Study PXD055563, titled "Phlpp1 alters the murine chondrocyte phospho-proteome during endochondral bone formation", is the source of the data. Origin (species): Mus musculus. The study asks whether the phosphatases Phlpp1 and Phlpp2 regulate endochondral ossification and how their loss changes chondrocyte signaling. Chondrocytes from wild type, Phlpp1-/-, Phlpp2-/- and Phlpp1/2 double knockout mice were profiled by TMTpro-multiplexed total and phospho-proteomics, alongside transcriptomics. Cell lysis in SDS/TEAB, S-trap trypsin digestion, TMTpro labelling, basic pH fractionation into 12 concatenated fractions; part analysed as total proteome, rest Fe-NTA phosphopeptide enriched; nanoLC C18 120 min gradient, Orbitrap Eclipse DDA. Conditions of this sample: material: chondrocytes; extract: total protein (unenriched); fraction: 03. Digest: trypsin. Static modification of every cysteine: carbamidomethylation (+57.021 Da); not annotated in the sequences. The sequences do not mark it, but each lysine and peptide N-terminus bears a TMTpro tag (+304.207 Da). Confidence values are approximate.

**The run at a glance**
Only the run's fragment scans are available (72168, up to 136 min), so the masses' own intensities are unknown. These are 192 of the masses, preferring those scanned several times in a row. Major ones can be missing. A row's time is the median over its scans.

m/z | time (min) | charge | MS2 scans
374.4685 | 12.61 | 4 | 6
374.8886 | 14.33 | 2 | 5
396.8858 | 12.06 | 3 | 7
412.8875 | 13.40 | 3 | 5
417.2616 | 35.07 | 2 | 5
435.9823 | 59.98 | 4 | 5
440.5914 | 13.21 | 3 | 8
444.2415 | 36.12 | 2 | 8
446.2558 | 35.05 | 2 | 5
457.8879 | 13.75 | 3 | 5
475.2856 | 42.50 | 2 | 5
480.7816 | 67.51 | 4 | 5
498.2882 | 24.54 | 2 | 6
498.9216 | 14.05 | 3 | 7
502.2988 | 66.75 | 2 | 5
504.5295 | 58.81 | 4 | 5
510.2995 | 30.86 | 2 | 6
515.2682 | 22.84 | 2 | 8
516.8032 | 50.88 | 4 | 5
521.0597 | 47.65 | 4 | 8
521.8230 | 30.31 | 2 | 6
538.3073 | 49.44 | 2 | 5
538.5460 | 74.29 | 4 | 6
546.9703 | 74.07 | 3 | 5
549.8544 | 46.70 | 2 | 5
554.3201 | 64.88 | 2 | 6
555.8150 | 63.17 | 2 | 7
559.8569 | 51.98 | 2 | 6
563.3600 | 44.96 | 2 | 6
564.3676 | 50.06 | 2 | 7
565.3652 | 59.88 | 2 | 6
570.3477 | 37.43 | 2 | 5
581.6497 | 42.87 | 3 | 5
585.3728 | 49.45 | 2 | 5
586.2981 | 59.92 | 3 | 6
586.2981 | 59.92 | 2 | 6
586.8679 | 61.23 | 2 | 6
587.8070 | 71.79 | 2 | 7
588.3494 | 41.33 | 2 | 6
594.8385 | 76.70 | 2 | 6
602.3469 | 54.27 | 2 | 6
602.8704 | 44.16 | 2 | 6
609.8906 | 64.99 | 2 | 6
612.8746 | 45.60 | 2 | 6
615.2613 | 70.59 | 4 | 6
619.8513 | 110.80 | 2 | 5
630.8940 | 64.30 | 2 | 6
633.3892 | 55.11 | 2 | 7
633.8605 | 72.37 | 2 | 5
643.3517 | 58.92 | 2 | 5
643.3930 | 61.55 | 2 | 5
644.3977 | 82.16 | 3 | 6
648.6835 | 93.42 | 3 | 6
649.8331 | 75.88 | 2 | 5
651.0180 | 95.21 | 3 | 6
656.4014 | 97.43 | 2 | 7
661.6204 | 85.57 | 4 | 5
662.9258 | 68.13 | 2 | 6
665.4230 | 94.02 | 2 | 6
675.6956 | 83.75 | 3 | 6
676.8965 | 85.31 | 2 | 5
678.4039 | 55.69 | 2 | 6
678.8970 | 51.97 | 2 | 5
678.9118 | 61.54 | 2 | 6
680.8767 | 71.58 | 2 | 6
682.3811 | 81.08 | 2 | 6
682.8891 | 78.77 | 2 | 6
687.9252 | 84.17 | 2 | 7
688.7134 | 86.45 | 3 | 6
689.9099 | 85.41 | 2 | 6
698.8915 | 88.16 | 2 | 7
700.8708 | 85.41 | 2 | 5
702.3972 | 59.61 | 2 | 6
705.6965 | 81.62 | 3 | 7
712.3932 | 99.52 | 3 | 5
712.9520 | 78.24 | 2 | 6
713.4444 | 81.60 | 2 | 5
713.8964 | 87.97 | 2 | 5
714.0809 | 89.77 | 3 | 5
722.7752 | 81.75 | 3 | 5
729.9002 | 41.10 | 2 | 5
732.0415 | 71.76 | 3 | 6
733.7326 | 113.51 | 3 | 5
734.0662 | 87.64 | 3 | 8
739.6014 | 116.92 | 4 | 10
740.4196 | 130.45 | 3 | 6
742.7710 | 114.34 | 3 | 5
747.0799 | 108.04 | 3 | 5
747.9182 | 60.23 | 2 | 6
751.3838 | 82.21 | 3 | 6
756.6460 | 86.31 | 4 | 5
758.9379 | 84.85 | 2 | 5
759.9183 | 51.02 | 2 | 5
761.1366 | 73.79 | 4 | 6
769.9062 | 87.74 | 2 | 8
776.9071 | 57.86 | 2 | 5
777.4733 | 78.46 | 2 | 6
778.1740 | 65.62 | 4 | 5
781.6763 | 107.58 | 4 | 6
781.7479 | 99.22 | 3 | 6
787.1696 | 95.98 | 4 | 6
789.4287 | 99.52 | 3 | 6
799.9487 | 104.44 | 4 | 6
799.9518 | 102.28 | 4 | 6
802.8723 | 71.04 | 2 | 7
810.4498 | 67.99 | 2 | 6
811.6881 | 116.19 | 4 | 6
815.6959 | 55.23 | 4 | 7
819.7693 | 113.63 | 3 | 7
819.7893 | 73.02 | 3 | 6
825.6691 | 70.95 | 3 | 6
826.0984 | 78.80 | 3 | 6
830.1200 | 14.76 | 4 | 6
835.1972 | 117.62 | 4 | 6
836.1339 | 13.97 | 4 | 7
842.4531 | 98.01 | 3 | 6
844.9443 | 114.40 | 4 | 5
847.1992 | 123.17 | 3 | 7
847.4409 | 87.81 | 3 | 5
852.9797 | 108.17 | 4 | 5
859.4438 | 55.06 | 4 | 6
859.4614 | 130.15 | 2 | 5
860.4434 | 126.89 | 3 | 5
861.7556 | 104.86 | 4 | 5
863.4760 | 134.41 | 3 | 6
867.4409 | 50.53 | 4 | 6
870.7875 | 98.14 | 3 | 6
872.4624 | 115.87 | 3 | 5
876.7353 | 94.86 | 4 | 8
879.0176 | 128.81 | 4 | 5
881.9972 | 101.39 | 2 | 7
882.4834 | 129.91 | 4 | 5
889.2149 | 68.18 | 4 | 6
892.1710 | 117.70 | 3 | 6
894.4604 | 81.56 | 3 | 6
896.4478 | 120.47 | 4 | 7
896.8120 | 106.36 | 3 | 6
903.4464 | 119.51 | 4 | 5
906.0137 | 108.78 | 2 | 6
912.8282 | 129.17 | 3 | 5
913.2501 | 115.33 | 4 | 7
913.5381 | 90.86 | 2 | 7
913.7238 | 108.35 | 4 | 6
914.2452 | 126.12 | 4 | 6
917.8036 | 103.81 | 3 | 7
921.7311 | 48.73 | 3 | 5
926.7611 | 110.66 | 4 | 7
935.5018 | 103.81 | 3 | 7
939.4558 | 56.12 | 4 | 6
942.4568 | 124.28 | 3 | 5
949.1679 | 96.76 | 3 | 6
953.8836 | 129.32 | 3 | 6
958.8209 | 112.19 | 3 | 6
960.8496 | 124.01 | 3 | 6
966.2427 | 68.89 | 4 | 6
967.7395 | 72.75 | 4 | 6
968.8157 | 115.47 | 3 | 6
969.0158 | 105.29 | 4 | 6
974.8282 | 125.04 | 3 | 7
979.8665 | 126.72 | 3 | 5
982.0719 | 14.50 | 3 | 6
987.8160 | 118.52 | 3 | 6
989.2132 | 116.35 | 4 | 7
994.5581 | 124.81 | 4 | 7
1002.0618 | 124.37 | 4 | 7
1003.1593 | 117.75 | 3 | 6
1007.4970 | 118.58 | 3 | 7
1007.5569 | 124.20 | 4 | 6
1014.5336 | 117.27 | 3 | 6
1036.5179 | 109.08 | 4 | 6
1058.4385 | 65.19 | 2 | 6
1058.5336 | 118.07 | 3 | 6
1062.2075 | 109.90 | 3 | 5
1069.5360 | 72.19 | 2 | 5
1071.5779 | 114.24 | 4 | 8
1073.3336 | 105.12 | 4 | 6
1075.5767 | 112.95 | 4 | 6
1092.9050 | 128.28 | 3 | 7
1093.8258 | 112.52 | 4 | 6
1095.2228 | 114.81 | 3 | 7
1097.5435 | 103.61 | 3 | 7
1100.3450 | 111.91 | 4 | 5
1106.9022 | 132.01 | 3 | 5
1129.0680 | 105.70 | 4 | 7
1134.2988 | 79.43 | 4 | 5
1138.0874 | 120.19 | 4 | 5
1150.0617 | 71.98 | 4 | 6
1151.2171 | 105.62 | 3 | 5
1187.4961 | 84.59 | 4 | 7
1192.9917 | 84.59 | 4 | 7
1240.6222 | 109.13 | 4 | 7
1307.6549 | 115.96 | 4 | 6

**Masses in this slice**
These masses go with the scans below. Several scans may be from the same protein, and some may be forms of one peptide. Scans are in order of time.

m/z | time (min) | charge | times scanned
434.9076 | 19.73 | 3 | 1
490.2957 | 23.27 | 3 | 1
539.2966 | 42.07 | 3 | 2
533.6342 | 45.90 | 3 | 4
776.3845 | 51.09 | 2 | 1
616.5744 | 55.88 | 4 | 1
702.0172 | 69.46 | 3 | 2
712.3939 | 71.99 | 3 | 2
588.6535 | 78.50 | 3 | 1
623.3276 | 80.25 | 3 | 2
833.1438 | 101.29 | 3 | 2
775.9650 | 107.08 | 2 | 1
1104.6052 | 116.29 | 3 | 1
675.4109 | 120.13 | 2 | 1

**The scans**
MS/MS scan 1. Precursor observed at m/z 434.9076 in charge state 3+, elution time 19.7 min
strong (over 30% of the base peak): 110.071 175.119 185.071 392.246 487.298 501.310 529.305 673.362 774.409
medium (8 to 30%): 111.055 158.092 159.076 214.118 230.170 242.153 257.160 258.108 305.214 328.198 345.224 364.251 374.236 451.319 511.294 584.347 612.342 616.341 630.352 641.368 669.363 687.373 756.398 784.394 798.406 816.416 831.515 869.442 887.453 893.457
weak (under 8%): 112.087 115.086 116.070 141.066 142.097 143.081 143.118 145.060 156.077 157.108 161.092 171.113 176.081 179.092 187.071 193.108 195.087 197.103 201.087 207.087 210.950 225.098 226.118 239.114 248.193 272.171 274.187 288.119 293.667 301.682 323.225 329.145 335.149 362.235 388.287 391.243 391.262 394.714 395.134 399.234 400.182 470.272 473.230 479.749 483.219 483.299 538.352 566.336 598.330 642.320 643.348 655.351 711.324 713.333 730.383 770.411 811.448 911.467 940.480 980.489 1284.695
Peak identities: 175.119 [y1+], 274.187 [y2+], 345.224 [y3+], 487.298 [y5+], 616.341 [y6+], 673.362 [y7+], 774.409 [y8+], 911.467 [y9+], 392.246 [b1+], 529.305 [b2+], 630.352 [b3+], 687.373 [b4+], 816.416 [b5+], 887.453 [b6+], 479.749 [b7++], 157.108 [y1-H2O+], 158.092 [y1-NH3+], 257.160 [y2-NH3+], 328.198 [y3-NH3+], 399.234 [y4-NH3+], 470.272 [y5-NH3+], 598.330 [y6-H2O+], 655.351 [y7-H2O+], 756.398 [y8-H2O+], 893.457 [y9-H2O+], 511.294 [b2-H2O+], 612.342 [b3-H2O+], 669.363 [b4-H2O+], 798.406 [b5-H2O+], 869.442 [b6-H2O+], 940.480 [b7-H2O+], 364.251 [a1+], 501.310 [a2+], 115.086 [internal AA-CO], 141.066 [internal TG-H2O], 143.081 [internal AA], 143.118 [internal AV-CO], 159.076 [internal TG], 171.113 [internal AV], 187.071 [internal GE], 201.087 [internal EA], 214.118 [internal AAA], 239.114 [internal HT], 258.108 [internal GEA], 288.119 [internal TGE], 329.145 [internal GEAA], 110.071 [H immonium], 112.087 [R-NH3 immonium], 305.214 [whole tag]
Best hit: SHTGEAAAVR, very strong, 99%
From: Bcl-2-like protein 13 (Bcl2l13, P59017)

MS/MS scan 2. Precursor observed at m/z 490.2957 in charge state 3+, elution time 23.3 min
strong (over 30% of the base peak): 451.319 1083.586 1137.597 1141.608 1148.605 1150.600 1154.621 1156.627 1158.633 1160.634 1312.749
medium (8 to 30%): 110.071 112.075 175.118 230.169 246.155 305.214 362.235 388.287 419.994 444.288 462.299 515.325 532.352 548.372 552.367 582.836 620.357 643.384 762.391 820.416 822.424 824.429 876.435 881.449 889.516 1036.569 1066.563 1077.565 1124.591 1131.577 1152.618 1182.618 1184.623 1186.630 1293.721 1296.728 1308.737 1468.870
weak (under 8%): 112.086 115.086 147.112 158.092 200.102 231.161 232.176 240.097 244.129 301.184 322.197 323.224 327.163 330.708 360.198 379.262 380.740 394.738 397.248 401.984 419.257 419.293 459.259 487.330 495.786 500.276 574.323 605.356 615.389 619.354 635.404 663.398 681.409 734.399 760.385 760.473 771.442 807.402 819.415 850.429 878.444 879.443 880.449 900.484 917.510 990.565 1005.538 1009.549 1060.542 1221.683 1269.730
Peak identities: 451.319 [y1+], 552.367 [y2+], 681.409 [y3+], 231.161 [b1++], 532.352 [b2+], 330.708 [b3++], 394.738 [b4++], 917.510 [b5+], 459.259 [b5++], 663.398 [y3-H2O+], 515.325 [b2-NH3+], 643.384 [b3-NH3+], 322.197 [b3-NH3++], 771.442 [b4-NH3+], 900.484 [b5-NH3+], 889.516 [a5+], 1468.870 [prec+], 112.086 [R-NH3 immonium], 305.214 [whole tag]
Best hit: RAQQETK, strong, 90%
From: Inositol 1,4,5-trisphosphate-gated calcium channel ITPR3 (Itpr3, P70227)

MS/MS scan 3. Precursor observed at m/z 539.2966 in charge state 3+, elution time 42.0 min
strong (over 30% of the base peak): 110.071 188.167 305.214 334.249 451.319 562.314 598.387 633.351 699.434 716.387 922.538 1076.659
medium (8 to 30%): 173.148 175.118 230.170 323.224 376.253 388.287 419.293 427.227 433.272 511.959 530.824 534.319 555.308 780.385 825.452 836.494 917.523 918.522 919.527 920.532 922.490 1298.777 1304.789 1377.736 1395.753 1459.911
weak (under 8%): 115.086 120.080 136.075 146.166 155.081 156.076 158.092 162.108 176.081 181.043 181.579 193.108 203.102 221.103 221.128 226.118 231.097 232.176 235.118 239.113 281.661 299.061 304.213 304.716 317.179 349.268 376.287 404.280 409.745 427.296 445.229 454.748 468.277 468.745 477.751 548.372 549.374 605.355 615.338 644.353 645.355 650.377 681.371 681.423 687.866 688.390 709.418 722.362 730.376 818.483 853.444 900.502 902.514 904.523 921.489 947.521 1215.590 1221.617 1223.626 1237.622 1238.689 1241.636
Peak identities: 451.319 [y1+], 598.387 [y2+], 699.434 [y3+], 836.494 [y4+], 433.272 [b1+], 562.314 [b2+], 633.351 [b3+], 780.385 [b4+], 681.423 [y3-H2O+], 818.483 [y4-H2O+], 409.745 [y4-H2O++], 919.527 [y5-CH4SO+], 615.338 [b3-H2O+], 716.387 [b4-CH4SO+], 853.444 [b5-CH4SO+], 534.319 [a2+], 605.355 [a3+], 110.071 [H immonium], 120.080 [F immonium], 305.214 [whole tag]
Best hit: QEAM(ox)HTFK, very strong, 99%
From: Inositol 1,4,5-trisphosphate-gated calcium channel ITPR3 (Itpr3, P70227)

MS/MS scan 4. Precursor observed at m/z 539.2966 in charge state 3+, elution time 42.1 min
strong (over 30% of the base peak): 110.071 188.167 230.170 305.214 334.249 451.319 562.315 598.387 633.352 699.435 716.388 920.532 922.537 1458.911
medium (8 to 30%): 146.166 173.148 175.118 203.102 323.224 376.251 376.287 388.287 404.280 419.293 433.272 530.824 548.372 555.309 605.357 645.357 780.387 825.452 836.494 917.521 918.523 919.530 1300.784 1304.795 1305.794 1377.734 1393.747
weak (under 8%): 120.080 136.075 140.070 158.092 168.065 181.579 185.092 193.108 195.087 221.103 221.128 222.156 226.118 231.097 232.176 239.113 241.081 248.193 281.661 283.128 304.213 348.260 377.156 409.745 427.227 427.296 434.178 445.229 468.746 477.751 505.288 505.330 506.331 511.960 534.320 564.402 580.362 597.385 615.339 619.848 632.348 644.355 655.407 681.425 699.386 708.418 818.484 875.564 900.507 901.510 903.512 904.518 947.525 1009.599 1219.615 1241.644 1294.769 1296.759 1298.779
Same precursor as scan 3 and at about the same time. Recurring here: that scan's b1+, b2+, b3+, b4+, y1+, y2+, y3+ and y4+.
Peak identities: 451.319 [y1+], 598.387 [y2+], 699.435 [y3+], 836.494 [y4+], 433.272 [b1+], 562.315 [b2+], 633.352 [b3+], 780.387 [b4+], 681.425 [y3-H2O+], 818.484 [y4-H2O+], 409.745 [y4-H2O++], 919.530 [y5-CH4SO+], 615.339 [b3-H2O+], 716.388 [b4-CH4SO+], 534.320 [a2+], 605.357 [a3+], 110.071 [H immonium], 120.080 [F immonium], 305.214 [whole tag]
Best hit: QEAM(ox)HTFK, very strong, 99%
From: Inositol 1,4,5-trisphosphate-gated calcium channel ITPR3 (Itpr3, P70227)

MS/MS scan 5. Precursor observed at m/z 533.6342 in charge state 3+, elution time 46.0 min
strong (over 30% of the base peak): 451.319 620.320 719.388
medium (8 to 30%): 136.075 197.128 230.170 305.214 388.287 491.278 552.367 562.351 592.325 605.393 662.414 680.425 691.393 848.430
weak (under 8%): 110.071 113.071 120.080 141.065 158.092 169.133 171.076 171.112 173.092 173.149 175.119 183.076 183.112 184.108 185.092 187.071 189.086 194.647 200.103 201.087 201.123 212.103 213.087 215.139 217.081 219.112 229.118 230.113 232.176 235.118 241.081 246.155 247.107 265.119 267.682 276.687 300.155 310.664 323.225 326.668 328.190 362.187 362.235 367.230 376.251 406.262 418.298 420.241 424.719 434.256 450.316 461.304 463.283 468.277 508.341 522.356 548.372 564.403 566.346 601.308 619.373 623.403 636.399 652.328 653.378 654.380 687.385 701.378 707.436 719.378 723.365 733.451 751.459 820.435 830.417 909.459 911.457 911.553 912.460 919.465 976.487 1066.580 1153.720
Peak identities: 451.319 [y1+], 552.367 [y2+], 276.687 [y2++], 623.403 [y3+], 680.425 [y4+], 751.459 [y5+], 362.235 [b1+], 491.278 [b2+], 620.320 [b3+], 719.388 [b4+], 848.430 [b5+], 919.465 [b6+], 976.487 [b7+], 267.682 [y2-H2O++], 605.393 [y3-H2O+], 662.414 [y4-H2O+], 733.451 [y5-H2O+], 367.230 [y5-H2O++], 701.378 [b4-H2O+], 830.417 [b5-H2O+], 463.283 [a2+], 592.325 [a3+], 691.393 [a4+], 820.435 [a5+], 173.092 [internal AT], 183.076 [internal EA-H2O], 200.103 [internal AGA], 201.087 [internal EA], 201.123 [internal EV-CO], 212.103 [internal GAT-H2O], 229.118 [internal EV], 230.113 [internal GAT], 300.155 [internal VEA], 305.214 [whole tag]
Best hit: GEEVEAGATK, very strong, 99%
From: Inositol 1,4,5-trisphosphate-gated calcium channel ITPR3 (Itpr3, P70227)

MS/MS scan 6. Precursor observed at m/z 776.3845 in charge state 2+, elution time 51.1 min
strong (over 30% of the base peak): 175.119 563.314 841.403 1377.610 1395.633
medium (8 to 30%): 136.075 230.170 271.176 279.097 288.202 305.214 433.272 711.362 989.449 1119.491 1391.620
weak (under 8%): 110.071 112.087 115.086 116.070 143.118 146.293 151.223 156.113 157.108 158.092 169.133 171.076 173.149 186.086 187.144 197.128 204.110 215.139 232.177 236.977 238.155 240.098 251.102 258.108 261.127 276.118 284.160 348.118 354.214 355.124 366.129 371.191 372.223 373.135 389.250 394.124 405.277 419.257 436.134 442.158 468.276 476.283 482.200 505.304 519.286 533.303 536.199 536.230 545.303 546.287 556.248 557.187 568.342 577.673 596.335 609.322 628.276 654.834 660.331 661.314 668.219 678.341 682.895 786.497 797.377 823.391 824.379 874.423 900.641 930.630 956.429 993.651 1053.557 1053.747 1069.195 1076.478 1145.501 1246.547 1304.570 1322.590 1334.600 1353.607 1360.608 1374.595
Peak identities: 175.119 [y1+], 288.202 [y2+], 389.250 [y3+], 476.283 [y4+], 563.314 [y5+], 678.341 [y6+], 841.403 [y7+], 956.429 [y8+], 1119.491 [y9+], 433.272 [b1+], 596.335 [b2+], 711.362 [b3+], 874.423 [b4+], 989.449 [b5+], 1076.478 [b6+], 157.108 [y1-H2O+], 158.092 [y1-NH3+], 271.176 [y2-NH3+], 372.223 [y3-NH3+], 545.303 [y5-H2O+], 546.287 [y5-NH3+], 660.331 [y6-H2O+], 661.314 [y6-NH3+], 823.391 [y7-H2O+], 824.379 [y7-NH3+], 1145.501 [b7-H2O+], 1246.547 [b8-H2O+], 1360.608 [b9-NH3+], 405.277 [a1+], 568.342 [a2+], 187.144 [internal TI-CO], 197.128 [internal TI-H2O], 215.139 [internal TI], 251.102 [internal YD-CO], 258.108 [internal SST-H2O], 276.118 [internal SST], 279.097 [internal YD], 348.118 [internal YDS-H2O], 366.129 [internal YDS], 394.124 [internal DYD], 442.158 [internal YDY], 557.187 [internal YDYD], 112.087 [R-NH3 immonium], 136.075 [Y immonium], 305.214 [whole tag]
Best hit: QYDYDSSTIR, very strong, 99%
From: Protein Niban 1 (Niban1, Q3UW53)

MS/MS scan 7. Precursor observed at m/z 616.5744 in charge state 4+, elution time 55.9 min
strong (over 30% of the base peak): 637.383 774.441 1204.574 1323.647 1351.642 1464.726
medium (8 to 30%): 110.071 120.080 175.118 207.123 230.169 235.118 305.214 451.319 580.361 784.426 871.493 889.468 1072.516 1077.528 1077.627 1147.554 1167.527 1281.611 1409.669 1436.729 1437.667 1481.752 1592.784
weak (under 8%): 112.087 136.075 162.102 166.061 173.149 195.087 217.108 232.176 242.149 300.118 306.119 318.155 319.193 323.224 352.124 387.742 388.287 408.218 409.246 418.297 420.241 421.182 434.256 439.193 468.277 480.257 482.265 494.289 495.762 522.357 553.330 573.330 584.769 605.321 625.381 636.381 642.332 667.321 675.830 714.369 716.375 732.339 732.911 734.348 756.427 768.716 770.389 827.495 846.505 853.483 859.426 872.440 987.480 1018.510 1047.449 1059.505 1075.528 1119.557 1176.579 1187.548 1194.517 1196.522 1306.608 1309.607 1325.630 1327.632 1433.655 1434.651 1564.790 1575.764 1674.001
Peak identities: 451.319 [y1+], 580.361 [y2+], 637.383 [y3+], 319.193 [y3++], 871.493 [y5+], 434.256 [b1+], 774.441 [b4+], 889.468 [b5+], 1018.510 [b6+], 1147.554 [b7+], 1204.574 [b8+], 1351.642 [b9+], 1464.726 [b10+], 1592.784 [b11+], 853.483 [y5-H2O+], 573.330 [b2-NH3+], 756.427 [b4-H2O+], 872.440 [b5-NH3+], 1187.548 [b8-NH3+], 667.321 [b9-H2O++], 1575.764 [b11-NH3+], 1119.557 [a7+], 1176.579 [a8+], 1323.647 [a9+], 1436.729 [a10+], 1564.790 [a11+], 195.087 [internal HG], 207.123 [internal PH-CO], 235.118 [internal PH], 242.149 [internal LQ], 300.118 [internal PSD], 421.182 [internal PHGE], 110.071 [H immonium], 112.087 [R-NH3 immonium], 120.080 [F immonium], 305.214 [whole tag]
Best hit: ERPSDEEGFLQPHGEK, very strong, 99%
From: Inositol 1,4,5-trisphosphate-gated calcium channel ITPR3 (Itpr3, P70227)

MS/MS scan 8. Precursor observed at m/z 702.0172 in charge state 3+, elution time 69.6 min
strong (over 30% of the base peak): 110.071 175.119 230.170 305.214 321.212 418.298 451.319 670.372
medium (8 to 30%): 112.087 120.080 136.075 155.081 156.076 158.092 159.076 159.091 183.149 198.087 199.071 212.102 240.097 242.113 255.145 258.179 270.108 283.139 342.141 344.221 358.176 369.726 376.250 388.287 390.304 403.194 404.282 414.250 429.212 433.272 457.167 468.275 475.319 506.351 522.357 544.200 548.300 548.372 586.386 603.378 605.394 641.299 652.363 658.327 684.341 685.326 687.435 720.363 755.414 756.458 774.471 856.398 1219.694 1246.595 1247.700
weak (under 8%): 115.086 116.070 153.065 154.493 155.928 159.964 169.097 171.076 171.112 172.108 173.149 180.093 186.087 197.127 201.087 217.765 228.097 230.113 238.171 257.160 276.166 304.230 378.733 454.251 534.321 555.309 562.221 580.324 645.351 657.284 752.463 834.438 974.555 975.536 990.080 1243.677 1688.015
Peak identities: 156.076 [y1+], 342.141 [y3+], 457.167 [y4+], 544.200 [y5+], 657.284 [y6+], 418.298 [b1+], 586.386 [b3+], 687.435 [b4+], 774.471 [b5+], 974.555 [b7+], 756.458 [b5-H2O+], 390.304 [a1+], 110.071 [H immonium], 305.214 [whole tag]
Best hit: LPATSAESESAVISDGEH, very strong, 99%
From: Hydroxymethylglutaryl-coenzyme A synthase C-terminal domain-containing protein (Hmgcs1, Q3UJQ2)

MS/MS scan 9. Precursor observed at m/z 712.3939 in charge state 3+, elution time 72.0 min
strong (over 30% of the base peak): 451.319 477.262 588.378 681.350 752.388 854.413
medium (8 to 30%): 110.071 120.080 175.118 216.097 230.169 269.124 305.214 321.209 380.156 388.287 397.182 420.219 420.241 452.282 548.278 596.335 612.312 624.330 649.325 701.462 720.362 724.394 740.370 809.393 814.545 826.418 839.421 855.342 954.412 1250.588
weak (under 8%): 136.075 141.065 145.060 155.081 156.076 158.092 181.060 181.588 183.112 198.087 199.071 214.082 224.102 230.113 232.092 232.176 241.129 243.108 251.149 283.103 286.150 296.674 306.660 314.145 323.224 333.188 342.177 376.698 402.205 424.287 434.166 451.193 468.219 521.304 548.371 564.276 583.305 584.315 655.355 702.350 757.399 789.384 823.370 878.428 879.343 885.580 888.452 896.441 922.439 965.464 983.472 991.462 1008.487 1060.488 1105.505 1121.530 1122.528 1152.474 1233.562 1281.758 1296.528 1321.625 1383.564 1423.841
Peak identities: 451.319 [y1+], 588.378 [y2+], 701.462 [y3+], 814.545 [y4+], 885.580 [y5+], 1281.758 [y9+], 452.282 [b1+], 612.312 [b2+], 740.370 [b4+], 854.413 [b5+], 1008.487 [b7+], 1122.528 [b8+], 1250.588 [b9+], 1321.625 [b10+], 991.462 [b7-NH3+], 1105.505 [b8-NH3+], 1233.562 [b9-NH3+], 424.287 [a1+], 584.315 [a2+], 655.355 [a3+], 826.418 [a5+], 243.108 [internal AGN], 269.124 [internal GNP], 314.145 [internal NQA], 397.182 [internal PGNQ], 468.219 [internal PGNQA], 110.071 [H immonium], 120.080 [F immonium], 305.214 [whole tag]
Best hit: FCAGNPGNQALLHK, very strong, 99%
From: Inositol 1,4,5-trisphosphate-gated calcium channel ITPR3 (Itpr3, P70227)

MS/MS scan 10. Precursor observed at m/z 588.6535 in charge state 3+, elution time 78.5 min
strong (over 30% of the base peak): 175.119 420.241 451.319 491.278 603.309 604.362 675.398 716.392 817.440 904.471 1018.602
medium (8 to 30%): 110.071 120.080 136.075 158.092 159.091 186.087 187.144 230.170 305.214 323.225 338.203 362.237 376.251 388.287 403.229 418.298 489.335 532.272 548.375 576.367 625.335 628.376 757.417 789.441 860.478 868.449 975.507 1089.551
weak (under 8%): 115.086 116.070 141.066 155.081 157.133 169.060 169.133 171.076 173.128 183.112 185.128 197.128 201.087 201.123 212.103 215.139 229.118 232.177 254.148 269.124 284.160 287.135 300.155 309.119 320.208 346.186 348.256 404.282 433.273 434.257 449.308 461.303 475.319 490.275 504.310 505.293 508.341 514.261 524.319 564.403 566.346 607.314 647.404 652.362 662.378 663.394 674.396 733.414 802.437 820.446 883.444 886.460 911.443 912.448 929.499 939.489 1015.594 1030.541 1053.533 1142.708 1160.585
Peak identities: 175.119 [y1+], 403.229 [y3+], 532.272 [y4+], 603.309 [y5+], 716.392 [y6+], 817.440 [y7+], 904.471 [y8+], 975.507 [y9+], 1089.551 [y10+], 1160.585 [y11+], 420.241 [b1+], 491.278 [b2+], 604.362 [b3+], 675.398 [b4+], 789.441 [b5+], 860.478 [b6+], 158.092 [y1-NH3+], 287.135 [y2-NH3+], 514.261 [y4-H2O+], 886.460 [y8-H2O+], 929.499 [b7-H2O+], 1030.541 [b8-H2O+], 576.367 [a3+], 647.404 [a4+], 157.133 [internal AI-CO], 185.128 [internal AI], 186.087 [internal AN], 187.144 [internal TL-CO], 197.128 [internal TL-H2O], 201.087 [internal AE], 201.123 [internal EV-CO], 215.139 [internal TL], 229.118 [internal EV], 300.155 [internal AEV], 305.214 [whole tag]
Best hit: N(deam)AIANASTLAEVER, very strong, 99%
From: U2 small nuclear ribonucleoprotein A' (Snrpa1, P57784)

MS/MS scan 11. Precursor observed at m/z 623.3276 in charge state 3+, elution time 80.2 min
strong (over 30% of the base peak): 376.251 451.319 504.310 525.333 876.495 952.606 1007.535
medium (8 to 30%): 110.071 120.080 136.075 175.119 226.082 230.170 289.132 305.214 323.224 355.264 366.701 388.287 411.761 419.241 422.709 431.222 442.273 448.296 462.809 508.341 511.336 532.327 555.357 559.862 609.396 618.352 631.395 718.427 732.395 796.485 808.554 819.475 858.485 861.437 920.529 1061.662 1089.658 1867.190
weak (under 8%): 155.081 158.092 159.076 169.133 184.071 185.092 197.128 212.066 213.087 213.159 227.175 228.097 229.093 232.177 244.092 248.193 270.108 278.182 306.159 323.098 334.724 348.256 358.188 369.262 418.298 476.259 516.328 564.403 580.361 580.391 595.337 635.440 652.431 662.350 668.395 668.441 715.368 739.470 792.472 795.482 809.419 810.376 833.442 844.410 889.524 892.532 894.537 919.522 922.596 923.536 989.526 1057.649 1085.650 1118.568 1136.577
Peak identities: 175.119 [y1+], 306.159 [y2+], 419.241 [y3+], 532.327 [y4+], 631.395 [y5+], 718.427 [y6+], 819.475 [y7+], 876.495 [y8+], 1007.535 [y9+], 1136.577 [y10+], 376.251 [b1+], 504.310 [b2+], 618.352 [b3+], 732.395 [b4+], 861.437 [b5+], 158.092 [y1-NH3+], 289.132 [y2-NH3+], 858.485 [y8-H2O+], 989.526 [y9-H2O+], 1118.568 [y10-H2O+], 715.368 [b4-NH3+], 844.410 [b5-NH3+], 348.256 [a1+], 833.442 [a5+], 305.214 [whole tag]
Best hit: AQNNEMGTSVLIMR, very strong, 99%
From: Inositol 1,4,5-trisphosphate-gated calcium channel ITPR3 (Itpr3, P70227)

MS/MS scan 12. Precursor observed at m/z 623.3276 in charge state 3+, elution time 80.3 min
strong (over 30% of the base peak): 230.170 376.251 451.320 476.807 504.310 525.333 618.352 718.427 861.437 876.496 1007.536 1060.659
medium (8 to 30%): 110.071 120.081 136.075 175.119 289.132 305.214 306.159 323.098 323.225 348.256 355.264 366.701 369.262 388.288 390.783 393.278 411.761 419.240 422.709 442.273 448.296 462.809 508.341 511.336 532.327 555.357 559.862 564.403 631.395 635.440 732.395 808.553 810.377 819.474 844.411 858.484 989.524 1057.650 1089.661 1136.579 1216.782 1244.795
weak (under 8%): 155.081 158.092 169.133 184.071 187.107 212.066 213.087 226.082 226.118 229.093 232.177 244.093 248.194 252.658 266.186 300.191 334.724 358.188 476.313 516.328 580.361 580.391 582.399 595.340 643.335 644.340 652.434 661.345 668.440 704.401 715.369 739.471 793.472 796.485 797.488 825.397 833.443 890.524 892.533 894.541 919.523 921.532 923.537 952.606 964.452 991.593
The same precursor as scan 11 and at about the same time. Recurring here: scan 11's y3+, y4+, y5+, y6+, y7+, y8+, y9+ and y10+.
Peak identities: 175.119 [y1+], 306.159 [y2+], 419.240 [y3+], 532.327 [y4+], 631.395 [y5+], 718.427 [y6+], 819.474 [y7+], 876.496 [y8+], 1007.536 [y9+], 1136.579 [y10+], 376.251 [b1+], 504.310 [b2+], 618.352 [b3+], 732.395 [b4+], 861.437 [b5+], 158.092 [y1-NH3+], 289.132 [y2-NH3+], 858.484 [y8-H2O+], 989.524 [y9-H2O+], 715.369 [b4-NH3+], 844.411 [b5-NH3+], 348.256 [a1+], 476.313 [a2+], 704.401 [a4+], 833.443 [a5+], 300.191 [internal SVL], 305.214 [whole tag]
Best hit: AQNNEMGTSVLIMR, very strong, 99%
From: Inositol 1,4,5-trisphosphate-gated calcium channel ITPR3 (Itpr3, P70227)

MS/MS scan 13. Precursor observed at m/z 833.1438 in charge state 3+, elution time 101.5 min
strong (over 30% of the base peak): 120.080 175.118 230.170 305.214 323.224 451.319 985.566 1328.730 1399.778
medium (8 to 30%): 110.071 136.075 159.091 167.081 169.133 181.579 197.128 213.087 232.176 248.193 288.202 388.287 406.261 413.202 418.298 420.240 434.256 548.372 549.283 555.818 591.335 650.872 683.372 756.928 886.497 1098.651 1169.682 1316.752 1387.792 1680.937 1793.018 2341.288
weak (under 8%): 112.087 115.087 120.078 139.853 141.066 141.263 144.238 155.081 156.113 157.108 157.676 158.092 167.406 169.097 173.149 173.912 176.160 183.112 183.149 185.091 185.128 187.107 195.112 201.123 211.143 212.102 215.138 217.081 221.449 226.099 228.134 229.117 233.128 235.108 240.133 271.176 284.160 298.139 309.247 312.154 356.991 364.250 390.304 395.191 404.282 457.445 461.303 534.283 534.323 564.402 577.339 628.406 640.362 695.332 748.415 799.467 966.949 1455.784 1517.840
Peak identities: 175.118 [y1+], 288.202 [y2+], 799.467 [y7+], 886.497 [y8+], 985.566 [y9+], 1098.651 [y10+], 1169.682 [y11+], 1316.752 [y12+], 1387.792 [y13+], 434.256 [b1+], 549.283 [b2+], 555.818 [b4++], 591.335 [b5++], 1328.730 [b6+], 1399.778 [b7+], 756.928 [b8++], 157.108 [y1-H2O+], 158.092 [y1-NH3+], 271.176 [y2-NH3+], 683.372 [y6-NH3+], 748.415 [b8-NH3++], 1680.937 [b10-H2O+], 406.261 [a1+], 169.097 [internal VS-H2O], 169.133 [internal VP-CO], 185.128 [internal AI], 187.107 [internal VS], 197.128 [internal VP], 217.081 [internal SE], 284.160 [internal SVP], 413.202 [internal PVSE], 112.087 [R-NH3 immonium], 120.080 [F immonium], 305.214 [whole tag]
Best hit: EDKEAFAIVSVPVSEIR, very strong, 99%
From: Inositol 1,4,5-trisphosphate-gated calcium channel ITPR3 (Itpr3, P70227)

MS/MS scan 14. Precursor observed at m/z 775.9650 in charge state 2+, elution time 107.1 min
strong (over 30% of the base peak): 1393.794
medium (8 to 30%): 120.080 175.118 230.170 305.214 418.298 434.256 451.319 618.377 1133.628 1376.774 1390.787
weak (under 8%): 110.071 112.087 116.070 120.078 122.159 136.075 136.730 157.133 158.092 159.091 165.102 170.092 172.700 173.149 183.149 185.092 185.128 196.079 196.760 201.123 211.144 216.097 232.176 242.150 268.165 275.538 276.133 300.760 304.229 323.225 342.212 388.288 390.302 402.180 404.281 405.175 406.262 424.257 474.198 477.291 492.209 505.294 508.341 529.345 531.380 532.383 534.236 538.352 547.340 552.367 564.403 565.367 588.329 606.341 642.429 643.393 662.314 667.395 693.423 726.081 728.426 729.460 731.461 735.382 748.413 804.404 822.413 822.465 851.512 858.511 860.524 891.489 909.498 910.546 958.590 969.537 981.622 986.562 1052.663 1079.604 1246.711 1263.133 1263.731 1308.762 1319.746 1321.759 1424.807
Peak identities: 175.118 [y1+], 529.345 [y5+], 642.429 [y6+], 729.460 [y7+], 858.511 [y8+], 986.562 [y9+], 1133.628 [y10+], 418.298 [b1+], 565.367 [b2+], 693.423 [b3+], 822.465 [b4+], 909.498 [b5+], 1079.604 [b7+], 1263.731 [b9+], 158.092 [y1-NH3+], 342.212 [y3-NH3+], 969.537 [y9-NH3+], 891.489 [b5-H2O+], 390.302 [a1+], 242.150 [internal GLA], 405.175 [internal FQE], 492.209 [internal FQES], 112.087 [R-NH3 immonium], 120.080 [F immonium], 305.214 [whole tag]
Best hit: IFQESIGLAIR, very strong, 99%
From: Inositol 1,4,5-trisphosphate-gated calcium channel ITPR3 (Itpr3, P70227)
Apparently also in the isolation window: EATESFASDPILYRPVAVALDTK (4+, m/z 776.18): 451.319 [y1+], 505.294 [b2+], 552.367 [y2+], 606.341 [b3+], 667.395 [y3+], 735.382 [b4+], 822.413 [b5+], 851.512 [y5+]

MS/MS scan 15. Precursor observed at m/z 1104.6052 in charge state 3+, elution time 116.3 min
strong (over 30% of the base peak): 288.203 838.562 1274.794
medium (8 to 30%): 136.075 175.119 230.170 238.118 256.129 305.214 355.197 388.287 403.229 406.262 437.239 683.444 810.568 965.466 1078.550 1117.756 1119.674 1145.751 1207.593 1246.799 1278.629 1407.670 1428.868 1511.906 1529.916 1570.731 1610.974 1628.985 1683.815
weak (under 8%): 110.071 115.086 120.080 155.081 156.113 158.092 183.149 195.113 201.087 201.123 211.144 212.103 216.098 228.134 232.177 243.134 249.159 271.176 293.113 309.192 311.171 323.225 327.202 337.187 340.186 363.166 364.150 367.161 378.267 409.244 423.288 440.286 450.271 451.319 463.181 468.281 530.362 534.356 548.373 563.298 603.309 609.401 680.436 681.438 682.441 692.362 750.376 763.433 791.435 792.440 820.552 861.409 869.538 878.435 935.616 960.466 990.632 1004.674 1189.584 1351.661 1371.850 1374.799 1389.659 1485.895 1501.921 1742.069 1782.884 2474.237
Peak identities: 175.119 [y1+], 288.203 [y2+], 403.229 [y3+], 603.309 [y5+], 750.376 [y6+], 878.435 [y7+], 965.466 [y8+], 1078.550 [y9+], 1207.593 [y10+], 1278.629 [y11+], 1407.670 [y12+], 1570.731 [y13+], 1683.815 [y14+], 1782.884 [y15+], 2474.237 [y22+], 406.262 [b1+], 838.562 [b2+], 935.616 [b3+], 1145.751 [b5+], 1274.794 [b6+], 1371.850 [b7+], 1428.868 [b8+], 1529.916 [b9+], 1628.985 [b10+], 1742.069 [b11+], 158.092 [y1-NH3+], 271.176 [y2-NH3+], 861.409 [y7-NH3+], 1189.584 [y10-H2O+], 1389.659 [y12-H2O+], 820.552 [b2-H2O+], 1511.906 [b9-H2O+], 1610.974 [b10-H2O+], 378.267 [a1+], 810.568 [a2+], 1117.756 [a5+], 1246.799 [a6+], 1501.921 [a9+], 155.081 [internal PG], 183.149 [internal PL-CO], 195.113 [internal PP], 201.087 [internal EA], 201.123 [internal TV], 211.144 [internal PL], 216.098 [internal SQ], 238.118 [internal PGT-H2O], 243.134 [internal LE], 256.129 [internal PGT], 293.113 [internal YE], 340.186 [internal PLE], 355.197 [internal PGTV], 363.166 [internal SQF], 364.150 [internal YEA], 437.239 [internal PPLE], 463.181 [internal FAED], 468.281 [internal PGTVL], 530.362 [internal KP], 120.080 [F immonium], 136.075 [Y immonium], 305.214 [whole tag]
Best hit: TKPPLEPGTVLYEAELSQFAEDIR, very strong, 99%
From: Protein Niban 1 (Niban1, Q3UW53)

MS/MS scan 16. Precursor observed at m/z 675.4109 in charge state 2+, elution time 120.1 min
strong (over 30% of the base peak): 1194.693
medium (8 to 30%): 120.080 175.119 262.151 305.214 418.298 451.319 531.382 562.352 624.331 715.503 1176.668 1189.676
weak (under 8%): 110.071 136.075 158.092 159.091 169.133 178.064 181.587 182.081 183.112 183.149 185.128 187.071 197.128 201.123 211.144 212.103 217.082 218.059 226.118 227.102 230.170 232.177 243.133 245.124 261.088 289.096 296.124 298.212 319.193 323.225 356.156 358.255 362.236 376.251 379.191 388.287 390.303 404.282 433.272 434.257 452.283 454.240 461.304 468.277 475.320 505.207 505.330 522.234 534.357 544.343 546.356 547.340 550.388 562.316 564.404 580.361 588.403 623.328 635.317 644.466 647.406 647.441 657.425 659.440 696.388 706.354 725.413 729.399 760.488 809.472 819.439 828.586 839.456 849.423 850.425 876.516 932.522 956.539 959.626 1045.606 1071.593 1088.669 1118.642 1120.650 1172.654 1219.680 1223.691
Peak identities: 175.119 [y1+], 262.151 [y2+], 522.234 [y4+], 635.317 [y5+], 706.354 [y6+], 819.439 [y7+], 932.522 [y8+], 418.298 [b1+], 531.382 [b2+], 644.466 [b3+], 715.503 [b4+], 828.586 [b5+], 959.626 [b6+], 1088.669 [b7+], 158.092 [y1-NH3+], 245.124 [y2-NH3+], 505.207 [y4-NH3+], 390.303 [a1+], 298.212 [internal LLA], 305.214 [whole tag]
Best hit: LLLAIMESR, weak, 50%; or LLLALMESR, weak, 50%
These differ only by I and L, which have the same mass.
From: Inositol 1,4,5-trisphosphate-gated calcium channel ITPR3 (Itpr3, P70227) (or a close relative)

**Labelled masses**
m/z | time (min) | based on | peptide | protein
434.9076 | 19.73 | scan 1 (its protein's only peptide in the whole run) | SHTGEAAAVR | Bcl2l13 (rests on one peptide)
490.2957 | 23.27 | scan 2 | RAQQETK | Itpr3
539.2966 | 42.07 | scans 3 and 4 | QEAM(ox)HTFK | Itpr3
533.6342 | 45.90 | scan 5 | GEEVEAGATK | Itpr3
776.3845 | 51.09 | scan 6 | QYDYDSSTIR | Niban1
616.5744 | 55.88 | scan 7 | ERPSDEEGFLQPHGEK | Itpr3
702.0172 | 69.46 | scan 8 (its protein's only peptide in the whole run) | LPATSAESESAVISDGEH | Hmgcs1 (rests on one peptide)
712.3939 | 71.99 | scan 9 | FCAGNPGNQALLHK | Itpr3
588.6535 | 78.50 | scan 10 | N(deam)AIANASTLAEVER | Snrpa1
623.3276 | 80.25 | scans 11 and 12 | AQNNEMGTSVLIMR | Itpr3
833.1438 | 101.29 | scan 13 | EDKEAFAIVSVPVSEIR | Itpr3
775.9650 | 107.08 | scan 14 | IFQESIGLAIR | Itpr3
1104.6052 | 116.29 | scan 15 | TKPPLEPGTVLYEAELSQFAEDIR | Niban1
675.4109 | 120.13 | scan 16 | LLLAIMESR (I or L uncertain) | Itpr3 (or a close relative)

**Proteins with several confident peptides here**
- Scans 2, 3, 4, 5, 7, 9, 11, 12, 13, 14 and 16: 9 peptides of Inositol 1,4,5-trisphosphate-gated calcium channel ITPR3 (Itpr3, P70227). These scans cover residues 424-440, 1086-1093, 1136-1145, 1149-1164, 1235-1248, 1749-1759, 1795-1801, 1857-1870 and 1998-2006 of its 2670 residues. 1 of the peptides could also come from a close relative.
- Scans 6 and 15: 2 peptides of Protein Niban 1 (Niban1, Q3UW53). These scans cover residues 61-84 and 482-491 of its 926 residues.